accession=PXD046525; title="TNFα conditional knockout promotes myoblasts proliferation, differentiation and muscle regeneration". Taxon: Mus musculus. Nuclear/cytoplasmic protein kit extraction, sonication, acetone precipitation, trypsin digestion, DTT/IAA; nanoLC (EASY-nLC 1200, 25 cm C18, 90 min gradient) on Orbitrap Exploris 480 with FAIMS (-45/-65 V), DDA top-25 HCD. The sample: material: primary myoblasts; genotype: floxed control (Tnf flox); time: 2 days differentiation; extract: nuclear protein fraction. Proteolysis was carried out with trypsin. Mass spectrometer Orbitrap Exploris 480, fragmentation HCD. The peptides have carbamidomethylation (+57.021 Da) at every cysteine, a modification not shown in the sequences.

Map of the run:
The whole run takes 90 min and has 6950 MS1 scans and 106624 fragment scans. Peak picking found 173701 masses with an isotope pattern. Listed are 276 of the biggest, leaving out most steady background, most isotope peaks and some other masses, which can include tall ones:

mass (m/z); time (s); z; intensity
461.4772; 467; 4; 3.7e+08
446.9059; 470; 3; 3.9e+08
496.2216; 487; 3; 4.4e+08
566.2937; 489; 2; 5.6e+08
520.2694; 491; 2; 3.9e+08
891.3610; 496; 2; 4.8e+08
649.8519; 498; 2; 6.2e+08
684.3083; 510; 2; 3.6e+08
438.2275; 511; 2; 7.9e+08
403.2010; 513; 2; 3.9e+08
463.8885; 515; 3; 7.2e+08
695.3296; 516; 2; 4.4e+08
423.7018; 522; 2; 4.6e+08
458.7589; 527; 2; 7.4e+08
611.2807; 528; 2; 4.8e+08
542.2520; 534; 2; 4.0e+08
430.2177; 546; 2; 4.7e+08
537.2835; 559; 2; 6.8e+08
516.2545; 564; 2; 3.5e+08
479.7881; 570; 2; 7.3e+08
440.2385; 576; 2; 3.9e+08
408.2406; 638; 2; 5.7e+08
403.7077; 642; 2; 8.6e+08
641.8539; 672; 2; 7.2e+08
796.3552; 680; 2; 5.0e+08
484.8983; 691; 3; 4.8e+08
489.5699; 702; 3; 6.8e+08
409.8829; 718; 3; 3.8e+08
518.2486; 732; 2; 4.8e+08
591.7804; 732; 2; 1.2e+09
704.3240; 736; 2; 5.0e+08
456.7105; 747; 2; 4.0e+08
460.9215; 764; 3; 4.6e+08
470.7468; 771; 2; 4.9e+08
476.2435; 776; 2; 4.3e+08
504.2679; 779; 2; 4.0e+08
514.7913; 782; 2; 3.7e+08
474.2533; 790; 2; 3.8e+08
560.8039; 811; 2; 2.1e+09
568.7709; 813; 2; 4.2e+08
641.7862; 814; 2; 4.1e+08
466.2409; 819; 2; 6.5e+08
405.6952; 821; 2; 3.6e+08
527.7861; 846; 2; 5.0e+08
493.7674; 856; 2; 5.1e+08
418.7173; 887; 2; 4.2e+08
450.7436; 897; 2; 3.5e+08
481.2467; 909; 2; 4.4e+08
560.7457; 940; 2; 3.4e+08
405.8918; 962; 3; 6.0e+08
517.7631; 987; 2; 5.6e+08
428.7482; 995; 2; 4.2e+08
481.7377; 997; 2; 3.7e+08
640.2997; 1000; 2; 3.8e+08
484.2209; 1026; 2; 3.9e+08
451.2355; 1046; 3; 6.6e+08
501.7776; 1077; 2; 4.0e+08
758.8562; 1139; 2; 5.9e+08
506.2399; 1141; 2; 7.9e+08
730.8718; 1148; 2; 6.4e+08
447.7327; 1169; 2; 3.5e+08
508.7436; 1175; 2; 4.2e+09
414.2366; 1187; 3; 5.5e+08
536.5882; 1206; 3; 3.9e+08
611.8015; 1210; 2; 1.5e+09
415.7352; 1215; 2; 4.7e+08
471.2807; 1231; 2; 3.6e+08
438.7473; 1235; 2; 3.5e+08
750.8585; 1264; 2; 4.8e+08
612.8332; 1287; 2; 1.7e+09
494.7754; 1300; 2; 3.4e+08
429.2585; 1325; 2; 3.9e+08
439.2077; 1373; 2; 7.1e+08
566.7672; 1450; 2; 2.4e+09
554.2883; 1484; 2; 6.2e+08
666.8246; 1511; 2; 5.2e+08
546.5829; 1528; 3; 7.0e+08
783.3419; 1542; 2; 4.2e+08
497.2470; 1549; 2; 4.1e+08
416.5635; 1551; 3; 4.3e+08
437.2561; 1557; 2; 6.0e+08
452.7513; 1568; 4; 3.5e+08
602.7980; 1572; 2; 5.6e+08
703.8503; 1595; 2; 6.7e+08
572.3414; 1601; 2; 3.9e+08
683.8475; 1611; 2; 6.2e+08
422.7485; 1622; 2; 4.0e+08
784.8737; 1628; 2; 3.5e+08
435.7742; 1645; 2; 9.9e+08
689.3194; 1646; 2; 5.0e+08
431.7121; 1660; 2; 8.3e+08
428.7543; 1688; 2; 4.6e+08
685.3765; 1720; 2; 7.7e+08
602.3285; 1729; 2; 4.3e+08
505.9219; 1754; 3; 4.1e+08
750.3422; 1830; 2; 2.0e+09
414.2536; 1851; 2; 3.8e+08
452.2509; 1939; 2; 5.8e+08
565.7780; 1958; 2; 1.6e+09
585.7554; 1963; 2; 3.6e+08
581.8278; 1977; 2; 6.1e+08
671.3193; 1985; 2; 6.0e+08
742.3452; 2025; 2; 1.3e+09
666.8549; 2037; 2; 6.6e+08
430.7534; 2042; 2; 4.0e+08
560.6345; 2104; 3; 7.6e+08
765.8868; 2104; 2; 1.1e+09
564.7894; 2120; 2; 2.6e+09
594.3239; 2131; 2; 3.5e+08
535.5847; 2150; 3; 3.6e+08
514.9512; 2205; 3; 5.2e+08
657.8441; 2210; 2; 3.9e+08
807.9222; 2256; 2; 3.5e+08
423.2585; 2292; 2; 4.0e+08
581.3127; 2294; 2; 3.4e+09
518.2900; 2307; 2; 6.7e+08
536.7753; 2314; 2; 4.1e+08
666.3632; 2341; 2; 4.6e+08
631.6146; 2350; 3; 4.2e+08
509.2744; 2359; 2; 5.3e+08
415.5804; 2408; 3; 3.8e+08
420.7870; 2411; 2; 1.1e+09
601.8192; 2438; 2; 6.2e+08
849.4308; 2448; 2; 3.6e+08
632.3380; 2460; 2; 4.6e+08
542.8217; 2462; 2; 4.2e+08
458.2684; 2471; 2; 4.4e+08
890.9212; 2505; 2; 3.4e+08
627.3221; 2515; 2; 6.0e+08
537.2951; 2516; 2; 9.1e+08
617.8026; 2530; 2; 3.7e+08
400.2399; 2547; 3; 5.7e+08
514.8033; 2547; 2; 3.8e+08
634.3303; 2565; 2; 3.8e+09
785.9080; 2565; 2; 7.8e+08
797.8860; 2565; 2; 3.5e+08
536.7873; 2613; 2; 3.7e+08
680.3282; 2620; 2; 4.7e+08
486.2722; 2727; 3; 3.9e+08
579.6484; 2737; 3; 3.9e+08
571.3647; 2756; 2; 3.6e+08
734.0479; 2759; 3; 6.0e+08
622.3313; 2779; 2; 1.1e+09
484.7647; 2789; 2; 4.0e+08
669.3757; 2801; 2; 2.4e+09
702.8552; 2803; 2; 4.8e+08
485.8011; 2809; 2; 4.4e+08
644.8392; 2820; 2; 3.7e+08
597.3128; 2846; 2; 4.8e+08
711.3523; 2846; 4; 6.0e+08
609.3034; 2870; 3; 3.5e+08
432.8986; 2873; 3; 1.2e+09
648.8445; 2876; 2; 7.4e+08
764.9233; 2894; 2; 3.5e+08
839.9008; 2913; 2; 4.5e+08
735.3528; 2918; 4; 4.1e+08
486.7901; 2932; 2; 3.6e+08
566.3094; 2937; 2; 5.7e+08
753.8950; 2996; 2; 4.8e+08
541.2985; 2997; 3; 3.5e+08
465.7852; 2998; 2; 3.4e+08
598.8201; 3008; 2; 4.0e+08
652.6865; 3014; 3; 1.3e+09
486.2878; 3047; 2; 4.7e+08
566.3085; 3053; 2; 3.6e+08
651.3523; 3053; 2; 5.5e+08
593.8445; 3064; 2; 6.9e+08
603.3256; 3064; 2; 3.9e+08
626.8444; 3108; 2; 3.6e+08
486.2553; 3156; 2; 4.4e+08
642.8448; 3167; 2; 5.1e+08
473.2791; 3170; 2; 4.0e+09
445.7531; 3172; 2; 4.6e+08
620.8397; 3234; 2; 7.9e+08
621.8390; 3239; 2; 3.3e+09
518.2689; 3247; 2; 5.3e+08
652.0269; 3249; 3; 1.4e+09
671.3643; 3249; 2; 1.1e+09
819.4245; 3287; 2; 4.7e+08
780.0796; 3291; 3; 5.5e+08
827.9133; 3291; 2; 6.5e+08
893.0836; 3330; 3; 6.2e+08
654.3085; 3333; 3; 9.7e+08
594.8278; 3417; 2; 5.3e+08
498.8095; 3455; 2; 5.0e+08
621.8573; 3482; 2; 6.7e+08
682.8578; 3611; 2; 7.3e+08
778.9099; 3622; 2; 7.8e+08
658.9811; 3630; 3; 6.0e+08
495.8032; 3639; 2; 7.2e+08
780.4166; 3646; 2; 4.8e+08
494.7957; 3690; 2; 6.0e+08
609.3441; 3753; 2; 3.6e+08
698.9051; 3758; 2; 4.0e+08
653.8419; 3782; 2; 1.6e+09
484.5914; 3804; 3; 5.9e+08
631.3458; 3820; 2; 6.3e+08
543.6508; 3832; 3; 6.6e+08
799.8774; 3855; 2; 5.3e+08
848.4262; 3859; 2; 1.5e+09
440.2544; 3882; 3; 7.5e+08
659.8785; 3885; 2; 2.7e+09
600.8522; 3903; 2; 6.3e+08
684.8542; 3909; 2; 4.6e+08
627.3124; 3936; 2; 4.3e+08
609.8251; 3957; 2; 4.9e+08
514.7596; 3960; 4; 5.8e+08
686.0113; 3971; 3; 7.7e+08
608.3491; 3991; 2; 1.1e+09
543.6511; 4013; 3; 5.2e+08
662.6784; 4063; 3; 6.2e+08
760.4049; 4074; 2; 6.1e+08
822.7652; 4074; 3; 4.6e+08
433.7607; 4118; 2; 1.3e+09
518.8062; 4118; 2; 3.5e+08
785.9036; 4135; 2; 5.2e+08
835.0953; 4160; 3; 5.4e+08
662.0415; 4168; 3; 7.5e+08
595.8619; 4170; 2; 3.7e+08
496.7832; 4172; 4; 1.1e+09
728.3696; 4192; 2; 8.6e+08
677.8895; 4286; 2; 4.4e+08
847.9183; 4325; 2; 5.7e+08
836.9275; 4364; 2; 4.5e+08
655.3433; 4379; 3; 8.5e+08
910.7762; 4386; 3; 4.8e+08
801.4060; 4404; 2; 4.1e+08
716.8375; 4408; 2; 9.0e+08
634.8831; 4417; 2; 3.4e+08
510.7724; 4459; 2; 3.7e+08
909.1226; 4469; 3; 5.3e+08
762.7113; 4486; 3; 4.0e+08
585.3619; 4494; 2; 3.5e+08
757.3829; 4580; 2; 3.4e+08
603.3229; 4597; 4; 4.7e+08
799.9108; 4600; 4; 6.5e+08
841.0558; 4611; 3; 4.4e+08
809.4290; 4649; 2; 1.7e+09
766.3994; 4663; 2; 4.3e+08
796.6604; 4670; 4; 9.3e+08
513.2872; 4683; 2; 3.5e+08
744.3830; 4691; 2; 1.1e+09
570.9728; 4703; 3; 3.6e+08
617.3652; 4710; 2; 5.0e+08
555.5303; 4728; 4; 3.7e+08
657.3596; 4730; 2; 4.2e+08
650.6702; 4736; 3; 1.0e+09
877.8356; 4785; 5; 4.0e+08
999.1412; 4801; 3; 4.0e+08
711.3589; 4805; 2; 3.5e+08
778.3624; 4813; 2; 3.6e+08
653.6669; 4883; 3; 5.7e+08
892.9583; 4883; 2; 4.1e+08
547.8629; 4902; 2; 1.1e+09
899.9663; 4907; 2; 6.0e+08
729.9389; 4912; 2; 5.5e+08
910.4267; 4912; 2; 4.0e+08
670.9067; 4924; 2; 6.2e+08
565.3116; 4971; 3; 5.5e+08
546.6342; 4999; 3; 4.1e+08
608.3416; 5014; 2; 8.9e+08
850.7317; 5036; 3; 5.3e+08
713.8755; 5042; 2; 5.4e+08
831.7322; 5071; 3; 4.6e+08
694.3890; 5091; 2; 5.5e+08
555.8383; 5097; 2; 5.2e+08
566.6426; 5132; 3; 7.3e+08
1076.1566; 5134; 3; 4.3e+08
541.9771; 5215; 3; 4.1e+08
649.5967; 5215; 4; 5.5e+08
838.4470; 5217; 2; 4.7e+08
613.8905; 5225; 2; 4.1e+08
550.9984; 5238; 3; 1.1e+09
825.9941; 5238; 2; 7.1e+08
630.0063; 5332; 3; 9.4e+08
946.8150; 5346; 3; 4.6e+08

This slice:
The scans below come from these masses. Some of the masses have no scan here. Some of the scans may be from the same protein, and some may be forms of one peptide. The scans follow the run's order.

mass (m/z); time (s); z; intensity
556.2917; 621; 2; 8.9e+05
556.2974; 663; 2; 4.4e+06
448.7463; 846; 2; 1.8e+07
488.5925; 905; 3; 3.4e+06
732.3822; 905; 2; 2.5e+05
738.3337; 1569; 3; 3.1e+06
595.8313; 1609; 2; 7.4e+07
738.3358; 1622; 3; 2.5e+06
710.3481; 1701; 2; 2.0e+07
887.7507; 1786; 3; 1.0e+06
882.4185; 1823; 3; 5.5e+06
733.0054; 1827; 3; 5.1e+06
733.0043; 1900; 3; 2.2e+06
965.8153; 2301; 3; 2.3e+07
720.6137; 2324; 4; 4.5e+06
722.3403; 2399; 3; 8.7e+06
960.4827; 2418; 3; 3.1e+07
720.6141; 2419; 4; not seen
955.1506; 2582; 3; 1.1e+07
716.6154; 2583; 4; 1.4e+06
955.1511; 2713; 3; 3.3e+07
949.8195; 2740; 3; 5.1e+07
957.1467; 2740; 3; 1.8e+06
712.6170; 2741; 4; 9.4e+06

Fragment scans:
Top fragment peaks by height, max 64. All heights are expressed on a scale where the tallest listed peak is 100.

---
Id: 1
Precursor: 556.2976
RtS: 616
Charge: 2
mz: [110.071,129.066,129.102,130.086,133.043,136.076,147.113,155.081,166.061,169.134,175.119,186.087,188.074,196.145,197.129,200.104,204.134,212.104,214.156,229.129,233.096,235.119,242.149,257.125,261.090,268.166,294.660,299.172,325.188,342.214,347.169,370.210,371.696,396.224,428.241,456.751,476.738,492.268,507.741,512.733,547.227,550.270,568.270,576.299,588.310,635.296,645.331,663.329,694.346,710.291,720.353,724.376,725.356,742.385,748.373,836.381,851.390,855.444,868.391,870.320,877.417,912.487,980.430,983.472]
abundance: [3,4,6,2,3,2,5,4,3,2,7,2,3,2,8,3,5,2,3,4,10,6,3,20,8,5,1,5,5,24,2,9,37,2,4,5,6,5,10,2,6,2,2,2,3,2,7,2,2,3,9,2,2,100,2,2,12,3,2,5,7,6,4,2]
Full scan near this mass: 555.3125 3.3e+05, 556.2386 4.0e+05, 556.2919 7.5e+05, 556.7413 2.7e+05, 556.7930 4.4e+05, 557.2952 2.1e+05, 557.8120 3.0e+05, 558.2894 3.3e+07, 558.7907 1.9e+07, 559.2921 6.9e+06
Proposed peptides:
  GAAGLPGP(ox)KGDR | 75%
Source protein: Collagen alpha-1(I) chain (Col1a1, P11087), if the peptide is right
Fragment annotation: b2 (129.066) | int PG (155.081) | y1 (175.119) | b3 (200.104) | int P(ox)K-CO (214.156) | a4 (229.129) | int P(ox)K (242.149) | b4 (257.125) | int GLP (268.166) | int GP(ox)K (299.172) | int GLPG (325.188) | a5 (342.214) | y3 (347.169) | b5 (370.210) | y7^2 (371.696) | int PGP(ox)K (396.224) | y8^2 (428.241) | y9^2 (456.751) | y10^2 (492.268) | int PGP(ox)KGD (568.270) | y5 (588.310) | y6 (645.331) | y7-H2O (724.376) | y7-NH3 (725.356) | y7 (742.385) | y9 (912.487)

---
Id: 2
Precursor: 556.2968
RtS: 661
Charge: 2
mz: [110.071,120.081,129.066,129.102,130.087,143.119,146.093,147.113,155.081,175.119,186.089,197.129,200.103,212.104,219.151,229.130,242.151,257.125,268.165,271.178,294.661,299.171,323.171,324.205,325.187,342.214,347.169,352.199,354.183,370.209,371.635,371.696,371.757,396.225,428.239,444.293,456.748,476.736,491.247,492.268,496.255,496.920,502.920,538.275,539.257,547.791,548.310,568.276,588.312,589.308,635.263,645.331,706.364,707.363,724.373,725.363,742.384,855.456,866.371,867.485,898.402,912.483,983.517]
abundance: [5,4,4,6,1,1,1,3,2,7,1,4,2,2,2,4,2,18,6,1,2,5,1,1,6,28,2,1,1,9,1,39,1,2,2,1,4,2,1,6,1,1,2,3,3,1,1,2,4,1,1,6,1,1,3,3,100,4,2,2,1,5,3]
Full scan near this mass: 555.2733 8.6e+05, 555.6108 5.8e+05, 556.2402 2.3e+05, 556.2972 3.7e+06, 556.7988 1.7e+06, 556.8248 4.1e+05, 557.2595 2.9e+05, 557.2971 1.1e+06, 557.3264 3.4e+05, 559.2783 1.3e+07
Proposed peptides:
  GAAGLPGP(ox)KGDR | 75%
Source protein: Collagen alpha-1(I) chain (Col1a1, P11087), if the peptide is right
Fragment annotation: b2 (129.066) | int PG (155.081) | y1 (175.119) | b3 (200.103) | a4 (229.130) | int P(ox)K (242.151) | b4 (257.125) | int GLP (268.165) | int GP(ox)K (299.171) | y6^2 (323.171) | int GLPG (325.187) | a5 (342.214) | y3 (347.169) | b5-H2O (352.199) | b5 (370.209) | y7^2 (371.696) | int PGP(ox)K (396.225) | y8^2 (428.239) | y9^2 (456.748) | y10^2 (492.268) | prec-NH3^2 (547.791) | int PGP(ox)KGD (568.276) | y5 (588.312) | y6 (645.331) | y7-H2O (724.373) | y7-NH3 (725.363) | y7 (742.384) | y9 (912.483) | y10 (983.517)

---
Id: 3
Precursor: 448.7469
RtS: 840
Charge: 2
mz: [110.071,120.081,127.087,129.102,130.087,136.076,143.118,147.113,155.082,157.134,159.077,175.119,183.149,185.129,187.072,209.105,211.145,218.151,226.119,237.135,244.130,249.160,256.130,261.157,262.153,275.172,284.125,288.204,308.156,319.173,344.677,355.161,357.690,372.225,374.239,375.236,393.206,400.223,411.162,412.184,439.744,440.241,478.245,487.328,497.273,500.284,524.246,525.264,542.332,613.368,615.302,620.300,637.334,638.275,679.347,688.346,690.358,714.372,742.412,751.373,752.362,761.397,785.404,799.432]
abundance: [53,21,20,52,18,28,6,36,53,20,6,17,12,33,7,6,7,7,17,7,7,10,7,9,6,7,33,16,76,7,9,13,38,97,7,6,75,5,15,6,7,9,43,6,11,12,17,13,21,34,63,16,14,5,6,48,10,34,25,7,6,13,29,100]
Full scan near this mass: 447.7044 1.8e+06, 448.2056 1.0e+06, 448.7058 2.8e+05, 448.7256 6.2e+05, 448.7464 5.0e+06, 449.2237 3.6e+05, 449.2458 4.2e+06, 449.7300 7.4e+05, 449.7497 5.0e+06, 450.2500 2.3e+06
Proposed peptides:
  PGEAGLPGAK | 99%
Source protein: Collagen alpha-1(I) chain (Col1a1, P11087)
Fragment annotation: a2 (127.087) | y1-H2O (129.102) | y1-NH3 (130.087) | y1 (147.113) | b2 (155.082) | y2 (218.151) | int PGA (226.119) | a3 (256.130) | y3 (275.172) | b3 (284.125) | b4 (355.161) | y4 (372.225) | y9^2 (400.223) | b5 (412.184) | prec-H2O^2 (439.744) | a6 (497.273) | b6 (525.264) | y6 (542.332) | y7 (613.368) | b8 (679.347) | y8 (742.412) | y9 (799.432)

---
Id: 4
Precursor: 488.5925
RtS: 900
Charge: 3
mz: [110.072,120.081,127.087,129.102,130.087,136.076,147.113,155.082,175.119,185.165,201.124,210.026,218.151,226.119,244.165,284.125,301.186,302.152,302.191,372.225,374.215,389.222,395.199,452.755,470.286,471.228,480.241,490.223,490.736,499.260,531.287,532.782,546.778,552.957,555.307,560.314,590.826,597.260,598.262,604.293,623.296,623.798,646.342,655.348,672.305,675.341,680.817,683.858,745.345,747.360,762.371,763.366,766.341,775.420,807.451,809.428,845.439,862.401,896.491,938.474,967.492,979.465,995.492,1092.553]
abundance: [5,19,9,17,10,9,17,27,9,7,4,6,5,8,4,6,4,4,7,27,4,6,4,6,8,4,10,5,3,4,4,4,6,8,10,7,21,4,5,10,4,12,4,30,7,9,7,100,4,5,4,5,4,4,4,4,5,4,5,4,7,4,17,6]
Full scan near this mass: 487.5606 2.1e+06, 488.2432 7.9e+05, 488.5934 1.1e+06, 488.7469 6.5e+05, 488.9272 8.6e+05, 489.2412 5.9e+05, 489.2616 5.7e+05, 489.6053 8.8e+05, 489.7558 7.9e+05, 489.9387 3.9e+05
Compared with scan 3, this peptide measures about 567.28 Da heavier. Shared peaks include scan 3's b2, b3, y1, y2 and y4. Moved by the same mass, divided by the ion's charge: scan 3's b5 to 979.465 (b11 here), b6 to 1092.553 (b12 here), y9^2 to 683.858 (y15^2 here).
Proposed peptides:
  PGEAGRPGEAGLPGAK | 99%
Source protein: Collagen alpha-1(I) chain (Col1a1, P11087)
Fragment annotation: a2 (127.087) | y1-H2O (129.102) | y1-NH3 (130.087) | y1 (147.113) | b2 (155.082) | y2-NH3 (201.124) | y2 (218.151) | int PGA (226.119) | b3 (284.125) | y4 (372.225) | b12^2 (546.778) | y12^2 (555.307) | y13^2 (590.826) | y14-H2O^2 (646.342) | y14^2 (655.348) | y15-NH3^2 (675.341) | y15^2 (683.858) | y10 (896.491) | b11 (979.465) | b12 (1092.553)

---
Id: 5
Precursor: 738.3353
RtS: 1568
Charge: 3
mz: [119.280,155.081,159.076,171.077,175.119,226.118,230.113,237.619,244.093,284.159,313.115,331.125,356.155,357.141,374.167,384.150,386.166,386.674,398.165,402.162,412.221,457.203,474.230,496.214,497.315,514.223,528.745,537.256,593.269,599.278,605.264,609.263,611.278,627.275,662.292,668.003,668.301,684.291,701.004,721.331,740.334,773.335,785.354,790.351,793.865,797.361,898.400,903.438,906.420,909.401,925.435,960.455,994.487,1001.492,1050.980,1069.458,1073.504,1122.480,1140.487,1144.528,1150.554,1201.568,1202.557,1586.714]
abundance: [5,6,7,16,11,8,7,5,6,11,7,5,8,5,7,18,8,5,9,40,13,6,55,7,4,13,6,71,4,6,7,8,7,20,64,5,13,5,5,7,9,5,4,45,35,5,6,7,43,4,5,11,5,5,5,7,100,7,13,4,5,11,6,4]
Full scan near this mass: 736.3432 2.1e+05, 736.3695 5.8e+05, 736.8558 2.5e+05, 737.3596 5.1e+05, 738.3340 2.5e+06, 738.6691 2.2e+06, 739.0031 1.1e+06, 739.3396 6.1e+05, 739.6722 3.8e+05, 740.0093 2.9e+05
Proposed peptides:
  GDTGAPGAP(ox)GSQGAP(ox)GLQGMP(ox)GER | 70%
Source protein: Collagen alpha-1(I) chain (Col1a1, P11087), if the peptide is right
Fragment annotation: int PG (155.081) | int TG (159.076) | int P(ox)G (171.077) | y1 (175.119) | int GAP (226.118) | int TGA (230.113) | y4^2 (237.619) | int P(ox)GL (284.159) | b4-H2O (313.115) | b4 (331.125) | a5 (374.167) | b5-H2O (384.150) | int P(ox)GSQ (386.166) | y7-H2O^2 (386.674) | b5 (402.162) | int P(ox)GLQ (412.221) | y4-NH3 (457.203) | y4 (474.230) | int P(ox)GSQGA (514.223) | y10-NH3^2 (528.745) | y10^2 (537.256) | a8 (599.278) | y5 (605.264) | b8-H2O (609.263) | b8 (627.275) | y6 (662.292) | y16-NH3^2 (785.354) | y7 (790.351) | y16^2 (793.865) | y8 (903.438) | y19^2 (906.420) | y9 (960.455) | b13 (1069.458) | y10 (1073.504) | b14-H2O (1122.480) | b14 (1140.487) | y11 (1144.528) | y12 (1201.568) | y16 (1586.714)

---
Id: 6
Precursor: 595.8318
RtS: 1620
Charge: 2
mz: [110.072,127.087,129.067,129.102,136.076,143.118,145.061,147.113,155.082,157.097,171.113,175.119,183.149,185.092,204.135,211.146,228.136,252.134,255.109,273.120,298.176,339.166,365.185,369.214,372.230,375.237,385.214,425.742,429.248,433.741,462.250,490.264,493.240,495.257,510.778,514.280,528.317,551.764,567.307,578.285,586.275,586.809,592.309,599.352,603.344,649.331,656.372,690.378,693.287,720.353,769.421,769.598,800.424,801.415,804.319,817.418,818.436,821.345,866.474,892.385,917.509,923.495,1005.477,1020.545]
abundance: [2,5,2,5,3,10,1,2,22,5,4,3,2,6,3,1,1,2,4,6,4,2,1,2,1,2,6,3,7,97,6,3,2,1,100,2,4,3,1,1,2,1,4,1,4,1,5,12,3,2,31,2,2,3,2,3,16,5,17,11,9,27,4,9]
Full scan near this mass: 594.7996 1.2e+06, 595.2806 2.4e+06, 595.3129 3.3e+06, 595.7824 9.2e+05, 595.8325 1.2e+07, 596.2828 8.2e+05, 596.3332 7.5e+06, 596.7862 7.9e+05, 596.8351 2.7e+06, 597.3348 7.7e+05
Proposed peptides:
  GLPGPP(ox)GAVGPAGK | 90%
Source protein: Collagen alpha-1(I) chain (Col1a1, P11087)
Fragment annotation: int PG-CO (127.087) | int GA (129.067) | y1-H2O (129.102) | a2 (143.118) | y1 (147.113) | int PG (155.082) | int VG (157.097) | b2 (171.113) | int LP-CO (183.149) | y2 (204.135) | int LP (211.146) | int GAV (228.136) | int PGP (252.134) | int PP(ox)GA (339.166) | int PGPP(ox) (365.185) | y9^2 (385.214) | y5 (429.248) | y10^2 (433.741) | y11^2 (462.250) | int PGPP(ox)GA (493.240) | int PP(ox)GAVG (495.257) | y12^2 (510.778) | y6 (528.317) | b7 (592.309) | y7 (599.352) | y8 (656.372) | y9 (769.421) | y10 (866.474) | y11 (923.495) | y12 (1020.545)

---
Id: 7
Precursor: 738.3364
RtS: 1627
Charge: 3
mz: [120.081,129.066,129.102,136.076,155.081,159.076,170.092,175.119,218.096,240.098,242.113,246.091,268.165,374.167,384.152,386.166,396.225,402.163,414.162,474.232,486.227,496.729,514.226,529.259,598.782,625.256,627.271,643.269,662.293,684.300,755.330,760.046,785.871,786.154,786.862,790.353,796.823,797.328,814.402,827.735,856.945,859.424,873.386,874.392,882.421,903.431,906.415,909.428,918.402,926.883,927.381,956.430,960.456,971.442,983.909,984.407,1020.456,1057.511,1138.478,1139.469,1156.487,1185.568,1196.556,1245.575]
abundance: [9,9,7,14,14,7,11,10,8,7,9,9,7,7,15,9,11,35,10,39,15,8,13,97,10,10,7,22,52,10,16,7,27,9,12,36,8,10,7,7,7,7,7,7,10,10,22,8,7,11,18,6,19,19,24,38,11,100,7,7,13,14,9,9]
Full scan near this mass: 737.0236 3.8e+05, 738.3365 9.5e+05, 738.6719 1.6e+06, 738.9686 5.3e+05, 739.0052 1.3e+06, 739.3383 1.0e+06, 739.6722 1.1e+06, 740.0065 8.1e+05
Proposed peptides:
  GDTGAP(ox)GAP(ox)GSQGAPGLQGMP(ox)GER | 40%
Source protein: Collagen alpha-1(I) chain (Col1a1, P11087), if the peptide is right
Fragment annotation: int GA (129.066) | int PG (155.081) | int TG (159.076) | y1 (175.119) | int GAP(ox) (242.113) | int PGL (268.165) | a5 (374.167) | b5-H2O (384.152) | int P(ox)GSQ (386.166) | int PGLQ (396.225) | b5 (402.163) | y4 (474.232) | int P(ox)GSQGA (514.226) | y10^2 (529.259) | b8-H2O (625.256) | b8 (643.269) | y6 (662.293) | y16^2 (785.871) | y7 (790.353) | y8 (903.431) | y19^2 (906.415) | y9 (960.456) | y10 (1057.511) | b14-H2O (1138.478) | b14-NH3 (1139.469) | b14 (1156.487) | y12 (1185.568)

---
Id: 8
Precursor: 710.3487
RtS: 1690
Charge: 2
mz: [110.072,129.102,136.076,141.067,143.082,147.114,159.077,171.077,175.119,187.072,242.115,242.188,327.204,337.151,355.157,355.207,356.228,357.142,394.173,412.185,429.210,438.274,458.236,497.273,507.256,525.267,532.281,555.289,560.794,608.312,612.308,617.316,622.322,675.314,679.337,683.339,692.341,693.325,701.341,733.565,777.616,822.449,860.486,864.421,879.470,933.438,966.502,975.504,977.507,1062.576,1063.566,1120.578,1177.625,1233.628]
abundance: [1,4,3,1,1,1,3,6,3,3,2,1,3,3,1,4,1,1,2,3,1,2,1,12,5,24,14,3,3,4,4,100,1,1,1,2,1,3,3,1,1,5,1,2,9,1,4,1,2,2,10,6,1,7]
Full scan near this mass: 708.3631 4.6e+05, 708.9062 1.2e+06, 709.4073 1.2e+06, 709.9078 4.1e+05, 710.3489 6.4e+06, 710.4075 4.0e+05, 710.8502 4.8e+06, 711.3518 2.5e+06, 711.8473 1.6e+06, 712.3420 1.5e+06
Proposed peptides:
  GEP(ox)GPSGLPGPPGER | 90%
Source protein: Collagen alpha-1(I) chain (Col1a1, P11087)
Fragment annotation: int P(ox)G-CO (143.082) | a2 (159.077) | int P(ox)G (171.077) | y1 (175.119) | b2 (187.072) | int GPS (242.115) | b4 (357.142) | int P(ox)GPSG (412.185) | y4 (458.236) | int P(ox)GPSGL (525.267) | y11^2 (532.281) | y5 (555.289) | y12^2 (560.794) | y13-H2O^2 (608.312) | y6 (612.308) | y13^2 (617.316) | y7-NH3 (692.341) | b8-H2O (693.325) | prec-H2O^2 (701.341) | y8 (822.449) | y9 (879.470) | y10 (966.502) | y11 (1063.566) | y12 (1120.578) | y13 (1233.628)

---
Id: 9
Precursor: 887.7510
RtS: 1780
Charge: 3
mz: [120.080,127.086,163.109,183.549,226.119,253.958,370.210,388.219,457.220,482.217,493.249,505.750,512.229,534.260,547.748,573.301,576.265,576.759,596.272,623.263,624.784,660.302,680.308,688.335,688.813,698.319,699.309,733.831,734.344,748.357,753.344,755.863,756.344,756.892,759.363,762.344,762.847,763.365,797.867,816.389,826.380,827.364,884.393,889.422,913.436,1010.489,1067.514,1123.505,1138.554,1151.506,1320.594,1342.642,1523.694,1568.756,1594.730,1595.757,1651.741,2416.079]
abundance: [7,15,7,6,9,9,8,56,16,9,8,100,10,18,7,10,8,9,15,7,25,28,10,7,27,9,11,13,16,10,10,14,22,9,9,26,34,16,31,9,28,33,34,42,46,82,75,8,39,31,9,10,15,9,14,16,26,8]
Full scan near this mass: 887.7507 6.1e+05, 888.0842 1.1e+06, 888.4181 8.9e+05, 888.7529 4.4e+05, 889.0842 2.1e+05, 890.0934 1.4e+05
Proposed peptides:
  GAP(ox)GDRGEAGPP(ox)GPAGFAGPPGADGQP(ox)GAK | 65%
Source protein: Collagen alpha-1(I) chain (Col1a1, P11087), if the peptide is right
Fragment annotation: F immonium (120.080) | int AGP (226.119) | y4-H2O (370.210) | y4 (388.219) | y10^2 (457.220) | b11-H2O^2 (482.217) | y11^2 (505.750) | y12^2 (534.260) | b12^2 (547.748) | y6 (573.301) | b13^2 (576.265) | b14^2 (624.784) | b15^2 (660.302) | b16-NH3^2 (680.308) | y7 (688.335) | b16^2 (688.813) | b17-H2O^2 (753.344) | y17^2 (755.863) | y8 (759.363) | b17^2 (762.344) | b17^2 isotope (762.847) | b18^2 (797.867) | y9 (816.389) | b19^2 (826.380) | b9 (827.364) | b10 (884.393) | y20^2 (889.422) | y10 (913.436) | y11 (1010.489) | y12 (1067.514) | y13 (1138.554) | b13 (1151.506) | y15 (1342.642) | b17 (1523.694) | b18 (1594.730) | b19 (1651.741)

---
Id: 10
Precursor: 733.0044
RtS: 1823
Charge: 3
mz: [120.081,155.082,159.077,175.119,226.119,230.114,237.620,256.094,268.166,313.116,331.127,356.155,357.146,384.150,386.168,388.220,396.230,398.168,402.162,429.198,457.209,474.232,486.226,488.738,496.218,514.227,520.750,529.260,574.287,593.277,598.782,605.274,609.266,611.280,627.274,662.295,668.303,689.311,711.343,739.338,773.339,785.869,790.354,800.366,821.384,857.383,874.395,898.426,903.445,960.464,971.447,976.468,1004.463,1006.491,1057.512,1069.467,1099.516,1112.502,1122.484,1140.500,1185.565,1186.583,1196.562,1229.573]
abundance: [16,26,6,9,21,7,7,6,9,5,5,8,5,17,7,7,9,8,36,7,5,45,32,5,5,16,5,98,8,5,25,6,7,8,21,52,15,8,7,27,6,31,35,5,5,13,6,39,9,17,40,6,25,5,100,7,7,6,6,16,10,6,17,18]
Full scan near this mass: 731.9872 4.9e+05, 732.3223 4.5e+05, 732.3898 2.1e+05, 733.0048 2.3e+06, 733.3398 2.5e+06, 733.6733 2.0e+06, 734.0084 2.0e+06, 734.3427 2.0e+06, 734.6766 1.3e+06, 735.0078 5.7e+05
Proposed peptides:
  GDTGAPGAP(ox)GSQGAPGLQGMP(ox)GER | 70%
Source protein: Collagen alpha-1(I) chain (Col1a1, P11087), if the peptide is right
Fragment annotation: int PG (155.082) | int TG (159.077) | y1 (175.119) | int GAP (226.119) | int TGA (230.114) | y4^2 (237.620) | b3-H2O (256.094) | int PGL (268.166) | b4-H2O (313.116) | b4 (331.127) | b5-H2O (384.150) | int P(ox)GSQ (386.168) | b5 (402.162) | y4-NH3 (457.209) | y4 (474.232) | int P(ox)GSQGA (514.227) | y10-NH3^2 (520.750) | y10^2 (529.260) | y5 (605.274) | b8-H2O (609.266) | b8 (627.274) | y6 (662.295) | y16^2 (785.869) | y7 (790.354) | y17^2 (821.384) | y19^2 (898.426) | y8 (903.445) | y9 (960.464) | y22-NH3^2 (1004.463) | y10 (1057.512) | b13 (1069.467) | a14 (1112.502) | b14-H2O (1122.484) | b14 (1140.500) | y12 (1185.565)

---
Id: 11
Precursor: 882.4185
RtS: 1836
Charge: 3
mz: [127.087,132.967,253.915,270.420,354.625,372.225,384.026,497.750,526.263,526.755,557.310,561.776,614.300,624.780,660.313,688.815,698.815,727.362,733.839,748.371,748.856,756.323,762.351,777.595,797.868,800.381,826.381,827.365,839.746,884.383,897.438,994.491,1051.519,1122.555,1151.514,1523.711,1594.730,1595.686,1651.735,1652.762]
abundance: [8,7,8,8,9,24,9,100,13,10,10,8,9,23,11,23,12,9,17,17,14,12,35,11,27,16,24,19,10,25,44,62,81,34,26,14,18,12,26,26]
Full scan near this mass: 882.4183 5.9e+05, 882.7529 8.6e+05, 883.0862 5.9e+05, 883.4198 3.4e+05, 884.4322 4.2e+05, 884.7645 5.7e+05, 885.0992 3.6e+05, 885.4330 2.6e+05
Proposed peptides:
  GAP(ox)GDRGEAGPP(ox)GPAGFAGPPGADGQPGAK | 35%
Source protein: Collagen alpha-1(I) chain (Col1a1, P11087), if the peptide is right
Fragment annotation: y4 (372.225) | y11^2 (497.750) | y12^2 (526.263) | y6 (557.310) | y13^2 (561.776) | b14^2 (624.780) | b15^2 (660.313) | b16^2 (688.815) | b8 (756.323) | b17^2 (762.351) | b18^2 (797.868) | y9 (800.381) | b19^2 (826.381) | b9 (827.365) | b10 (884.383) | y10 (897.438) | y11 (994.491) | y12 (1051.519) | y13 (1122.555) | b13 (1151.514) | b17 (1523.711) | b18 (1594.730) | b19 (1651.735)

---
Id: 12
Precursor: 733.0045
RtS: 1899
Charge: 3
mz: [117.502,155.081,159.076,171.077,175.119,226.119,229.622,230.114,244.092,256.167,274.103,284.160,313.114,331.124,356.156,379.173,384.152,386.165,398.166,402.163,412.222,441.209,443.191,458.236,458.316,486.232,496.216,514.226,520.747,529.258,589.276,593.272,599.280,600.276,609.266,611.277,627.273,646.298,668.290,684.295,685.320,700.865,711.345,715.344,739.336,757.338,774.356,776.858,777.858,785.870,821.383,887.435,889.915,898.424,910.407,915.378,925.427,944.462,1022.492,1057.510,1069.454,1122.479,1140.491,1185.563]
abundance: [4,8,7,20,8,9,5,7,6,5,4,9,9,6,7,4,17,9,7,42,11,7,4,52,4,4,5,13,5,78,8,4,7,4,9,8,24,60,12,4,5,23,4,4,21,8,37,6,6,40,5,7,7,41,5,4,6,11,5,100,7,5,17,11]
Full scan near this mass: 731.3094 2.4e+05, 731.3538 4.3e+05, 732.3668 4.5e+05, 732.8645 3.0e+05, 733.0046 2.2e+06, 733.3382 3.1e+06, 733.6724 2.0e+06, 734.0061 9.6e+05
Proposed peptides:
  GDTGAPGAP(ox)GSQGAP(ox)GLQGMPGER | 70%
Source protein: Collagen alpha-1(I) chain (Col1a1, P11087), if the peptide is right
Fragment annotation: int PG (155.081) | int TG (159.076) | int P(ox)G (171.077) | y1 (175.119) | int GAP (226.119) | y4^2 (229.622) | int TGA (230.114) | b3 (274.103) | int P(ox)GL (284.160) | b4-H2O (313.114) | b4 (331.124) | b5-H2O (384.152) | int P(ox)GSQ (386.165) | b5 (402.163) | int P(ox)GLQ (412.222) | y4-NH3 (441.209) | int P(ox)GSQG (443.191) | y4 (458.236) | int P(ox)GSQGA (514.226) | y10-NH3^2 (520.747) | y10^2 (529.258) | y5 (589.276) | a8 (599.280) | b8-H2O (609.266) | b8 (627.273) | y6 (646.298) | y7 (774.356) | y16-H2O^2 (776.858) | y16^2 (785.870) | y17^2 (821.383) | y8 (887.435) | y19-NH3^2 (889.915) | y19^2 (898.424) | y20-NH3^2 (925.427) | y9 (944.462) | y10 (1057.510) | b13 (1069.454) | b14-H2O (1122.479) | b14 (1140.491) | y12 (1185.563)

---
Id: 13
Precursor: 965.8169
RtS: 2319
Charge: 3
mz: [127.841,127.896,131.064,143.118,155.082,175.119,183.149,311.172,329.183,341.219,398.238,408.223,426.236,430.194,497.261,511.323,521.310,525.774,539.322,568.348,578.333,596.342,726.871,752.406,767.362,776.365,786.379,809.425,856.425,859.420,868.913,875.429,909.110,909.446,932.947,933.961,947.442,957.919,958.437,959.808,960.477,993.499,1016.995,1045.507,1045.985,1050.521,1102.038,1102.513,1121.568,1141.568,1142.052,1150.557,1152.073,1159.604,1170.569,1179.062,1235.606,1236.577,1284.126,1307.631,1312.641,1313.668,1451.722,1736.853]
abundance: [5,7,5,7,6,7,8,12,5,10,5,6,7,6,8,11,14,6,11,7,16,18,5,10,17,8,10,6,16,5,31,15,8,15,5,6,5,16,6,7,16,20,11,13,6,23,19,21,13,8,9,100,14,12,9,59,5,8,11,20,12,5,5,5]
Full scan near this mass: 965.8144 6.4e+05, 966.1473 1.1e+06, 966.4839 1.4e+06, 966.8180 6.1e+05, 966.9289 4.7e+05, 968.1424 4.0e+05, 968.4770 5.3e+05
Proposed peptides:
  GLTGPIGPP(ox)GP(ox)AGAP(ox)GDKGEAGPSGPPGPTGAR | 40%
Source protein: Collagen alpha-1(I) chain (Col1a1, P11087), if the peptide is right
Fragment annotation: a2 (143.118) | int GP (155.082) | y1 (175.119) | b4-H2O (311.172) | b4 (329.183) | a5 (398.238) | b5-H2O (408.223) | b5 (426.236) | int DKGE (430.194) | y11^2 (497.261) | a6 (511.323) | b6-H2O (521.310) | y12^2 (525.774) | b6 (539.322) | a7 (568.348) | b7-H2O (578.333) | b7 (596.342) | y8 (752.406) | y17-NH3^2 (767.362) | b18-NH3^2 (786.379) | y9 (809.425) | y30^3 (875.429) | y31^3 (909.110) | y31^3 isotope (909.446) | prec-H2O^3 (959.808) | y22^2 (960.477) | y11 (993.499) | y23^2 (1016.995) | y24^2 (1045.507) | y12 (1050.521) | y25^2 (1102.038) | y13 (1121.568) | y26-NH3^2 (1142.052) | y26^2 (1150.557) | y27-NH3^2 (1170.569) | y27^2 (1179.062) | y28^2 (1235.606) | y29^2 (1284.126) | y15 (1307.631) | y30^2 (1312.641)

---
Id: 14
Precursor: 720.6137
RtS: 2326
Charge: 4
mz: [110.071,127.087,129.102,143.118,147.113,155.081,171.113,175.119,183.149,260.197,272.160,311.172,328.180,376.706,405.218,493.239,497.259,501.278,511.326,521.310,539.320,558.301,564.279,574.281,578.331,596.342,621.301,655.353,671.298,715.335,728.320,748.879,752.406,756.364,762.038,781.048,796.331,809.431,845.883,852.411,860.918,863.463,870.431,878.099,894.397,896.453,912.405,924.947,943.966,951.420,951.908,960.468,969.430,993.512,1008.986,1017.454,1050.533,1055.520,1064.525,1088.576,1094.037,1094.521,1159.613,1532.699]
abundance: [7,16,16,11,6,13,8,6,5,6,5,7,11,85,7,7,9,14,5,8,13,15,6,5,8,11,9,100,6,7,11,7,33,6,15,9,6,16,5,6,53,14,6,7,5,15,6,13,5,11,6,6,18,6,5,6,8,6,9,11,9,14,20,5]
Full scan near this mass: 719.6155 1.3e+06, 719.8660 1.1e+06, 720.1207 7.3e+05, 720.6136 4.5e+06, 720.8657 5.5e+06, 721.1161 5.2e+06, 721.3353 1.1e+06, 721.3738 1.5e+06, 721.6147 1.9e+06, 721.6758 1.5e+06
Proposed peptides:
  GLTGPIGPP(ox)GPAGAP(ox)GDKGEAGPSGPPGPTGAR | 70%
Source protein: Collagen alpha-1(I) chain (Col1a1, P11087), if the peptide is right
Fragment annotation: int GP-CO (127.087) | a2 (143.118) | int GP (155.081) | b2 (171.113) | y1 (175.119) | b3 (272.160) | b4-H2O (311.172) | y7^2 (328.180) | y8^2 (376.706) | y9^2 (405.218) | int PP(ox)GPAG (493.239) | y11^2 (497.259) | y5 (501.278) | a6 (511.326) | b6-H2O (521.310) | b6 (539.320) | y6 (558.301) | y19^3 (574.281) | b7-H2O (578.331) | b7 (596.342) | y7 (655.353) | y8 (752.406) | y26^3 (762.038) | y27^3 (781.048) | y9 (809.431) | y19-NH3^2 (852.411) | y19^2 (860.918) | b10 (863.463) | y10 (896.453) | y21^2 (924.947) | b22^2 (943.966) | y22^2 (960.468) | y11 (993.512) | y23^2 (1008.986) | y12 (1050.533) | b25-H2O^2 (1055.520) | b25^2 (1064.525) | b13 (1088.576) | y25^2 (1094.037) | b14 (1159.613)

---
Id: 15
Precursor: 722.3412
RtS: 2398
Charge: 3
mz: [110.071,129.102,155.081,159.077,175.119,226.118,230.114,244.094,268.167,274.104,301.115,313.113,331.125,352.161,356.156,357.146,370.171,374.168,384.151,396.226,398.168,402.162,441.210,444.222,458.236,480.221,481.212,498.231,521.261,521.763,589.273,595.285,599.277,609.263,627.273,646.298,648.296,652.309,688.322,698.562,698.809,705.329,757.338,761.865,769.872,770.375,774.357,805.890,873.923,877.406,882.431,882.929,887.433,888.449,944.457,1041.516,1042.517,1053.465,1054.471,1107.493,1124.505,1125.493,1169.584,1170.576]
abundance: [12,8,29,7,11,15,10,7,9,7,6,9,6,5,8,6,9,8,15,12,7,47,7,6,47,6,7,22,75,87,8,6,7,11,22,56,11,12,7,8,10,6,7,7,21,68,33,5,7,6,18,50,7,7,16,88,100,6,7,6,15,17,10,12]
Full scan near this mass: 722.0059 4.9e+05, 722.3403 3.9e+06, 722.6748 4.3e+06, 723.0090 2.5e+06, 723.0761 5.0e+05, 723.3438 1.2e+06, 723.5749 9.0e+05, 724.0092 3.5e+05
Proposed peptides:
  GDTGAPGAPGSQGAPGLQGMPGER | 99%
Source protein: Collagen alpha-1(I) chain (Col1a1, P11087)
Fragment annotation: int PG (155.081) | int TG (159.077) | y1 (175.119) | int GAP (226.118) | int TGA (230.114) | int PGL (268.167) | b3 (274.104) | b4-H2O (313.113) | b4 (331.125) | int PGSQ (370.171) | a5 (374.168) | b5-H2O (384.151) | int PGLQ (396.226) | b5 (402.162) | y4-NH3 (441.210) | y8^2 (444.222) | y4 (458.236) | int PGSQGA (498.231) | y10^2 (521.261) | y10^2 isotope (521.763) | y5 (589.273) | a8 (599.277) | b8-H2O (609.263) | b8 (627.273) | y6 (646.298) | y16^2 (769.872) | y7 (774.357) | y19-NH3^2 (873.923) | y19^2 (882.431) | y8 (887.433) | y9 (944.457) | y10 (1041.516) | y10 isotope (1042.517) | b13 (1053.465) | b13 isotope (1054.471) | b14 (1124.505) | y12 (1169.584)

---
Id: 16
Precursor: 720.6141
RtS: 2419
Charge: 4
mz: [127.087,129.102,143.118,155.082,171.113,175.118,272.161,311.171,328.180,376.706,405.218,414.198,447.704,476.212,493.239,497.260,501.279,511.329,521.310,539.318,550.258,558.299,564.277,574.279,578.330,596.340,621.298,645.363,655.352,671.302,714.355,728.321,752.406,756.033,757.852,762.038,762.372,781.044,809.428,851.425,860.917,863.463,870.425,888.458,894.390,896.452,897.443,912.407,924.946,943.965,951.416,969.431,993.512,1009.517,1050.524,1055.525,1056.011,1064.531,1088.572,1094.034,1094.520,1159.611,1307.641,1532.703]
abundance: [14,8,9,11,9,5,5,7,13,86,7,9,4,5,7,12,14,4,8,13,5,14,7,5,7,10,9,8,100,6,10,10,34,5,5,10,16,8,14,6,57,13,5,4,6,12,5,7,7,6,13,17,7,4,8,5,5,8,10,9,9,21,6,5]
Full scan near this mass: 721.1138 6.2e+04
Proposed peptides:
  GLTGPIGPP(ox)GPAGAP(ox)GDKGEAGPSGPPGPTGAR | 70%
Source protein: Collagen alpha-1(I) chain (Col1a1, P11087), if the peptide is right
Fragment annotation: int GP-CO (127.087) | a2 (143.118) | int GP (155.082) | b2 (171.113) | y1 (175.118) | b3 (272.161) | b4-H2O (311.171) | y7^2 (328.180) | y8^2 (376.706) | y9^2 (405.218) | int P(ox)GDK (414.198) | int PP(ox)GPAG (493.239) | y11^2 (497.260) | y5 (501.279) | b6-H2O (521.310) | b6 (539.318) | y6 (558.299) | y19^3 (574.279) | b7-H2O (578.330) | b7 (596.340) | y7 (655.352) | y8 (752.406) | y26^3 (762.038) | y26^3 isotope (762.372) | y27^3 (781.044) | y9 (809.428) | y19^2 (860.917) | b10 (863.463) | y10 (896.452) | y21^2 (924.946) | b22^2 (943.965) | y11 (993.512) | b25-NH3^2 (1056.011) | b13 (1088.572) | y25^2 (1094.034) | b14 (1159.611) | y15 (1307.641)

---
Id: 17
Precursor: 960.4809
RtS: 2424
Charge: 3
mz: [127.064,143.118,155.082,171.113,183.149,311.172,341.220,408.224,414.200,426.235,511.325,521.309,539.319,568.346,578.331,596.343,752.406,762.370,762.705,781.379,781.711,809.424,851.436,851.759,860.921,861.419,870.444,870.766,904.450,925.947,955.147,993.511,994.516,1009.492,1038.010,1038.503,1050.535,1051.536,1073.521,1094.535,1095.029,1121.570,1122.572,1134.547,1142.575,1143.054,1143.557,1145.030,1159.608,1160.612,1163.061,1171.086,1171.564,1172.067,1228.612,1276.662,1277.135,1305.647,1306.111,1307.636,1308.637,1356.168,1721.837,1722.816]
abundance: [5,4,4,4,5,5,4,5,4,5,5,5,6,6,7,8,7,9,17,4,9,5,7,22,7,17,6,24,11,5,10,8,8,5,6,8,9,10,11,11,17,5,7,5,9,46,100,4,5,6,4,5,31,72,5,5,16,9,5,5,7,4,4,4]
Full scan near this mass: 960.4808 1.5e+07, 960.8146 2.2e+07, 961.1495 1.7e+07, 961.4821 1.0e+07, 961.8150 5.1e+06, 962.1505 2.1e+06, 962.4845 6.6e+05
Proposed peptides:
  GLTGPIGPP(ox)GPAGAP(ox)GDKGEAGPSGPPGPTGAR | 35%
Source protein: Collagen alpha-1(I) chain (Col1a1, P11087), if the peptide is right
Fragment annotation: a2 (143.118) | b2 (171.113) | b4-H2O (311.172) | b5-H2O (408.224) | b5 (426.235) | a6 (511.325) | b6-H2O (521.309) | b6 (539.319) | a7 (568.346) | b7-H2O (578.331) | b7 (596.343) | y8 (752.406) | y9 (809.424) | y19^2 (860.921) | y11 (993.511) | y11 isotope (994.516) | y12 (1050.535) | y12 isotope (1051.536) | y13 (1121.570) | b14 (1159.608) | b14 isotope (1160.612) | y15 (1307.636) | b31-H2O^2 (1308.637)

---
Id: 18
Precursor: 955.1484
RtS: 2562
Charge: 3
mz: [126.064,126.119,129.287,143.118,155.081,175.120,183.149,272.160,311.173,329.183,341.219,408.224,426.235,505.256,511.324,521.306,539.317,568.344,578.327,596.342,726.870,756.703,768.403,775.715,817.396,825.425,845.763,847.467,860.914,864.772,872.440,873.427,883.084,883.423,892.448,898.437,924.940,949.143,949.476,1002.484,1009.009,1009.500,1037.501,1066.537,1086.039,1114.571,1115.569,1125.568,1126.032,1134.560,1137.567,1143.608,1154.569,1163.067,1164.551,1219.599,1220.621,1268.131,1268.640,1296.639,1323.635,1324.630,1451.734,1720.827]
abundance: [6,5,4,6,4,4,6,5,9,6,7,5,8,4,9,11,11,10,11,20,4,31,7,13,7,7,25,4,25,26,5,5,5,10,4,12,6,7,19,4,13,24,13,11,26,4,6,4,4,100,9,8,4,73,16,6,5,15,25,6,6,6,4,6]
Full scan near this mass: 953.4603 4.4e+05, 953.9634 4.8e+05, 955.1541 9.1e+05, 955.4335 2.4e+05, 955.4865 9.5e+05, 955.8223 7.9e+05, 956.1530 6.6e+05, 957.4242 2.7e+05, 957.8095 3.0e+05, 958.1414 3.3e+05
Proposed peptides:
  GLTGPIGPPGPAGAPGDKGEAGPSGPP(ox)GPTGAR | 65%
Source protein: Collagen alpha-1(I) chain (Col1a1, P11087), if the peptide is right
Fragment annotation: a2 (143.118) | int GP (155.081) | y1 (175.120) | b3 (272.160) | b4-H2O (311.173) | b4 (329.183) | b5-H2O (408.224) | b5 (426.235) | y11^2 (505.256) | a6 (511.324) | b6-H2O (521.306) | b6 (539.317) | a7 (568.344) | b7-H2O (578.327) | b7 (596.342) | y8 (768.403) | y9 (825.425) | b10 (847.467) | y19^2 (860.914) | y30^3 (864.772) | y21^2 (924.940) | prec-H2O^3 (949.143) | prec-NH3^3 (949.476) | y23^2 (1009.009) | y11 (1009.500) | y24^2 (1037.501) | y12 (1066.537) | y25^2 (1086.039) | y26-H2O^2 (1125.568) | y26-NH3^2 (1126.032) | y26^2 (1134.560) | y13 (1137.567) | b14 (1143.608) | y27-NH3^2 (1154.569) | y27^2 (1163.067) | y28^2 (1219.599) | y29^2 (1268.131) | y29^2 isotope (1268.640) | y30^2 (1296.639) | y15 (1323.635) | y15 isotope (1324.630) | y16 (1451.734) | y19 (1720.827)

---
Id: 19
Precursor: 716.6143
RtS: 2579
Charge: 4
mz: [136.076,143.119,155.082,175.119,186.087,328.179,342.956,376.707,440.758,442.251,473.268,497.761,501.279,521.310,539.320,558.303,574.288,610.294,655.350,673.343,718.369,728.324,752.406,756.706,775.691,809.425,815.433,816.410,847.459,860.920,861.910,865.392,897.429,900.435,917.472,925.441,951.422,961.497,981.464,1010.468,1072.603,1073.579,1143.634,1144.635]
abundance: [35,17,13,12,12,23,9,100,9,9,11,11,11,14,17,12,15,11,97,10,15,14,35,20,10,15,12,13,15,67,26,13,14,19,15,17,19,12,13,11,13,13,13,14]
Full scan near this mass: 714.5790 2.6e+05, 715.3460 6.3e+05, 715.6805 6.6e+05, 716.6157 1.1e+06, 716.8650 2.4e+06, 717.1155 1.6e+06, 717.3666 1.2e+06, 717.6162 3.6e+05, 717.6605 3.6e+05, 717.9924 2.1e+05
Proposed peptides:
  GLTGPIGPPGPAGAP(ox)GDKGEAGPSGPPGPTGAR | 35%
Source protein: Collagen alpha-1(I) chain (Col1a1, P11087), if the peptide is right
Fragment annotation: a2 (143.119) | int GP (155.082) | y1 (175.119) | y7^2 (328.179) | y8^2 (376.707) | y5 (501.279) | b6-H2O (521.310) | b6 (539.320) | y6 (558.303) | y19^3 (574.288) | y7 (655.350) | y16^2 (718.369) | y8 (752.406) | y26^3 (756.706) | y9 (809.425) | b10 (847.459) | y19^2 (860.920) | b14 (1143.634) | b14 isotope (1144.635)

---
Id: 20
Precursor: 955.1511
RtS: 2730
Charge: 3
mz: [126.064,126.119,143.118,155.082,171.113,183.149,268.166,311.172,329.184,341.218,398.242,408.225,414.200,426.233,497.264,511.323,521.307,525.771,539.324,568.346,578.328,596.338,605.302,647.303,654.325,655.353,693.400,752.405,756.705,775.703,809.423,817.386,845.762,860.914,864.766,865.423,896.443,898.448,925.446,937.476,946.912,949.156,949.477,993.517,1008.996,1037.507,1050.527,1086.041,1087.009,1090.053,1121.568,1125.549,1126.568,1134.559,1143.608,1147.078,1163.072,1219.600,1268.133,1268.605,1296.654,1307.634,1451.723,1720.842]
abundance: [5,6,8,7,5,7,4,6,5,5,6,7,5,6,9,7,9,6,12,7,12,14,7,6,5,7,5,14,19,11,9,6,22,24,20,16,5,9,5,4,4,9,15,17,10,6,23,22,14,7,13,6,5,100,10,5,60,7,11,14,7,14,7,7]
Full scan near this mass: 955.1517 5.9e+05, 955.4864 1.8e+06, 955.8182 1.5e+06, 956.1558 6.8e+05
Proposed peptides:
  GLTGPIGPPGPAGAP(ox)GDKGEAGPSGPPGPTGAR | 70%
Source protein: Collagen alpha-1(I) chain (Col1a1, P11087), if the peptide is right
Fragment annotation: a2 (143.118) | int GP (155.082) | b2 (171.113) | int GPI (268.166) | b4-H2O (311.172) | b4 (329.184) | a5 (398.242) | b5-H2O (408.225) | int P(ox)GDK (414.200) | b5 (426.233) | y11^2 (497.264) | a6 (511.323) | b6-H2O (521.307) | y12^2 (525.771) | b6 (539.324) | a7 (568.346) | b7-H2O (578.328) | b7 (596.338) | y15^2 (654.325) | y7 (655.353) | b8 (693.400) | y8 (752.405) | y9 (809.423) | y19^2 (860.914) | y30^3 (864.766) | y10 (896.443) | b21-H2O^2 (898.448) | prec-H2O^3 (949.156) | prec-NH3^3 (949.477) | y11 (993.517) | y23^2 (1008.996) | y24^2 (1037.507) | y12 (1050.527) | y25^2 (1086.041) | y13 (1121.568) | y26-H2O^2 (1125.549) | y26^2 (1134.559) | b14 (1143.608) | y27^2 (1163.072) | y28^2 (1219.600) | y29^2 (1268.133) | y30^2 (1296.654) | y15 (1307.634) | y19 (1720.842)

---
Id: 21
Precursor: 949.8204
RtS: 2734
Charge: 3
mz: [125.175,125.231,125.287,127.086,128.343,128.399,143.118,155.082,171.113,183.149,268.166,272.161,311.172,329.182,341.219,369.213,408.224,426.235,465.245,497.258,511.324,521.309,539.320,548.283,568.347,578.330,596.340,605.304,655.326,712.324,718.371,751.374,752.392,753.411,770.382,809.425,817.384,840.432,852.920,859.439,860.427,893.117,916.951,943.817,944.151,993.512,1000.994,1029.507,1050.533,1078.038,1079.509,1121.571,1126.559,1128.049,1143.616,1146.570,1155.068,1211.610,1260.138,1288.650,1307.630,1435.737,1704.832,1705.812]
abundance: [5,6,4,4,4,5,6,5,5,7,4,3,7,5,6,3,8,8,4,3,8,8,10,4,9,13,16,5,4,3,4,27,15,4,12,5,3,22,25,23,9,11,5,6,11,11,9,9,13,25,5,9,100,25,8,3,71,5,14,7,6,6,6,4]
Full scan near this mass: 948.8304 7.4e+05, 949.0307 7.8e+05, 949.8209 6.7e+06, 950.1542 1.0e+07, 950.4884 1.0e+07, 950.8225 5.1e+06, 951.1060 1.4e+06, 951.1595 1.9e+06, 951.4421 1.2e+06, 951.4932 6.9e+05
Proposed peptides:
  GLTGPIGPPGPAGAPGDKGEAGPSGPPGPTGAR | 99%
Source protein: Collagen alpha-1(I) chain (Col1a1, P11087)
Fragment annotation: int GP-CO (127.086) | a2 (143.118) | int GP (155.082) | b2 (171.113) | int GPI (268.166) | b3 (272.161) | b4-H2O (311.172) | b4 (329.182) | int LTGP (369.213) | b5-H2O (408.224) | b5 (426.235) | y11^2 (497.258) | a6 (511.324) | b6-H2O (521.309) | b6 (539.320) | a7 (568.347) | b7-H2O (578.330) | b7 (596.340) | y16^2 (718.371) | y9 (809.425) | y19^2 (852.920) | y30^3 (859.439) | y31^3 (893.117) | y21^2 (916.951) | prec-H2O^3 (943.817) | prec-NH3^3 (944.151) | y11 (993.512) | y23^2 (1000.994) | y24^2 (1029.507) | y12 (1050.533) | y25^2 (1078.038) | y13 (1121.571) | y26^2 (1126.559) | b14 (1143.616) | y27^2 (1155.068) | y28^2 (1211.610) | y29^2 (1260.138) | y30^2 (1288.650) | y15 (1307.630) | y16 (1435.737) | y19 (1704.832)

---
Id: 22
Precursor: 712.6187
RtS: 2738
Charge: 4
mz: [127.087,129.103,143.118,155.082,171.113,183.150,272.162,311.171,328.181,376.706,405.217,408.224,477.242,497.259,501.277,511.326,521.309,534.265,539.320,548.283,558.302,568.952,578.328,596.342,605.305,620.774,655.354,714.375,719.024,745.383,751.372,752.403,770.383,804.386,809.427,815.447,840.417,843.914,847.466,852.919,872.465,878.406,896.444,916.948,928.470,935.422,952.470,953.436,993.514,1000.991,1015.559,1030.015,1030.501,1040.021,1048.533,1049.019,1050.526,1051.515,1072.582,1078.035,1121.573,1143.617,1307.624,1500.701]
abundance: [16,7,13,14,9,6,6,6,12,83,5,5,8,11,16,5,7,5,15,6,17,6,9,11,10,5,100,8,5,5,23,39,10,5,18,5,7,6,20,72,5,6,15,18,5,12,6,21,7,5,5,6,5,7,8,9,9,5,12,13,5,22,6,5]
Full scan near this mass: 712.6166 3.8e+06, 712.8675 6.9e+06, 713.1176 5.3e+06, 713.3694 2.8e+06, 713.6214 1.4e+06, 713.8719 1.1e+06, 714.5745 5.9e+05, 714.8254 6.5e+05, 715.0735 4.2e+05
The same neutral mass as scan 21, at another charge and at about the same time. Recurring here: that scan's y11^2, y12, y13, y15, y19^2, y21^2, y23^2 and y25^2.
Proposed peptides:
  GLTGPIGPPGPAGAPGDKGEAGPSGPPGPTGAR | 99%
Source protein: Collagen alpha-1(I) chain (Col1a1, P11087)
Fragment annotation: int GP-CO (127.087) | a2 (143.118) | int GP (155.082) | b2 (171.113) | b3 (272.162) | b4-H2O (311.171) | y7^2 (328.181) | y8^2 (376.706) | y9^2 (405.217) | b5-H2O (408.224) | y11^2 (497.259) | y5 (501.277) | a6 (511.326) | b6-H2O (521.309) | b6 (539.320) | y6 (558.302) | y19^3 (568.952) | b7-H2O (578.328) | b7 (596.342) | y7 (655.354) | y25^3 (719.024) | y26^3 (751.372) | y8 (752.403) | y27^3 (770.383) | y18^2 (804.386) | y9 (809.427) | y29^3 (840.417) | y19-H2O^2 (843.914) | b10 (847.466) | y19^2 (852.919) | y21^2 (916.948) | y22^2 (952.470) | y11 (993.514) | y23^2 (1000.991) | b12 (1015.559) | b25-NH3^2 (1040.021) | b25^2 (1048.533) | y12 (1050.526) | b13 (1072.582) | y25^2 (1078.035) | y13 (1121.573) | b14 (1143.617) | y15 (1307.624)

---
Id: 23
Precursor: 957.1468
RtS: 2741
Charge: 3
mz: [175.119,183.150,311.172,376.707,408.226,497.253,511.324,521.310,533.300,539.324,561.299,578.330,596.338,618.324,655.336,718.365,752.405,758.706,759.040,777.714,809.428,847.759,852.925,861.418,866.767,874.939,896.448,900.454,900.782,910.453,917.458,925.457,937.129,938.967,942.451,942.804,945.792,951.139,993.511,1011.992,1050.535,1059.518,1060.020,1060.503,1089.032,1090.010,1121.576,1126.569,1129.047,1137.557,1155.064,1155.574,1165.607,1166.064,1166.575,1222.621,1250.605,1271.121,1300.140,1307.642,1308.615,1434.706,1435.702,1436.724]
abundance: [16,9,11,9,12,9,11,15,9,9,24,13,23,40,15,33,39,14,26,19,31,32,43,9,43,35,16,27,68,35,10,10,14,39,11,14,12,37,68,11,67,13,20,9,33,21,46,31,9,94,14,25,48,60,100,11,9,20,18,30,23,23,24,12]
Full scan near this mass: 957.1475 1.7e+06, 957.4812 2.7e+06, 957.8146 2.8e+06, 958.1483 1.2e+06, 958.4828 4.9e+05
Proposed peptides: no confident match

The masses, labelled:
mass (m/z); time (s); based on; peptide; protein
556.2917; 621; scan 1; GAAGLPGP(ox)KGDR (uncertain); Col1a1, if the peptide is right
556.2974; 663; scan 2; GAAGLPGP(ox)KGDR (uncertain); Col1a1, if the peptide is right
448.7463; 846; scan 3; PGEAGLPGAK; Col1a1
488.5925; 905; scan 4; PGEAGRPGEAGLPGAK; Col1a1
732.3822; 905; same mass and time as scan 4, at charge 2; PGEAGRPGEAGLPGAK; Col1a1
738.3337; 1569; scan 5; GDTGAPGAP(ox)GSQGAP(ox)GLQGMP(ox)GER (uncertain); Col1a1, if the peptide is right
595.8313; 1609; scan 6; GLPGPP(ox)GAVGPAGK; Col1a1
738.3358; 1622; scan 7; GDTGAP(ox)GAP(ox)GSQGAPGLQGMP(ox)GER (only a guess); Col1a1, if the peptide is right
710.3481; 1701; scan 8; GEP(ox)GPSGLPGPPGER; Col1a1
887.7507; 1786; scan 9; GAP(ox)GDRGEAGPP(ox)GPAGFAGPPGADGQP(ox)GAK (uncertain); Col1a1, if the peptide is right
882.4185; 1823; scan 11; GAP(ox)GDRGEAGPP(ox)GPAGFAGPPGADGQPGAK (only a guess); Col1a1, if the peptide is right
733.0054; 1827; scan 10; GDTGAPGAP(ox)GSQGAPGLQGMP(ox)GER (uncertain); Col1a1, if the peptide is right
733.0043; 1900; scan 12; GDTGAPGAP(ox)GSQGAP(ox)GLQGMPGER (uncertain); Col1a1, if the peptide is right
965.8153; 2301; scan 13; GLTGPIGPP(ox)GP(ox)AGAP(ox)GDKGEAGPSGPPGPTGAR (only a guess); Col1a1, if the peptide is right
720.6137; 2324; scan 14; GLTGPIGPP(ox)GPAGAP(ox)GDKGEAGPSGPPGPTGAR (uncertain); Col1a1, if the peptide is right
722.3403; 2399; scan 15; GDTGAPGAPGSQGAPGLQGMPGER; Col1a1
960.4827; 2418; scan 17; GLTGPIGPP(ox)GPAGAP(ox)GDKGEAGPSGPPGPTGAR (only a guess); Col1a1, if the peptide is right
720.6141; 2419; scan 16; GLTGPIGPP(ox)GPAGAP(ox)GDKGEAGPSGPPGPTGAR (uncertain); Col1a1, if the peptide is right
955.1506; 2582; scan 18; GLTGPIGPPGPAGAPGDKGEAGPSGPP(ox)GPTGAR (uncertain); Col1a1, if the peptide is right
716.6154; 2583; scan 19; GLTGPIGPPGPAGAP(ox)GDKGEAGPSGPPGPTGAR (only a guess); Col1a1, if the peptide is right
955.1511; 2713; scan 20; GLTGPIGPPGPAGAP(ox)GDKGEAGPSGPPGPTGAR (uncertain); Col1a1, if the peptide is right
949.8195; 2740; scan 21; GLTGPIGPPGPAGAPGDKGEAGPSGPPGPTGAR; Col1a1
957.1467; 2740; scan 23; unknown; -
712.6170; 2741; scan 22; GLTGPIGPPGPAGAPGDKGEAGPSGPPGPTGAR; Col1a1

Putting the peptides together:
- Scans 3, 4, 6, 8, 15, 21 and 22: 6 peptides of Collagen alpha-1(I) chain (Col1a1, P11087). These scans cover residues 462-476, 512-527, 588-601, 699-722 and 753-785 of its 1453 residues. Scans 1, 2, 5, 7, 9, 10, 11, 12, 13, 14, 16, 17, 18, 19 and 20 may belong here too.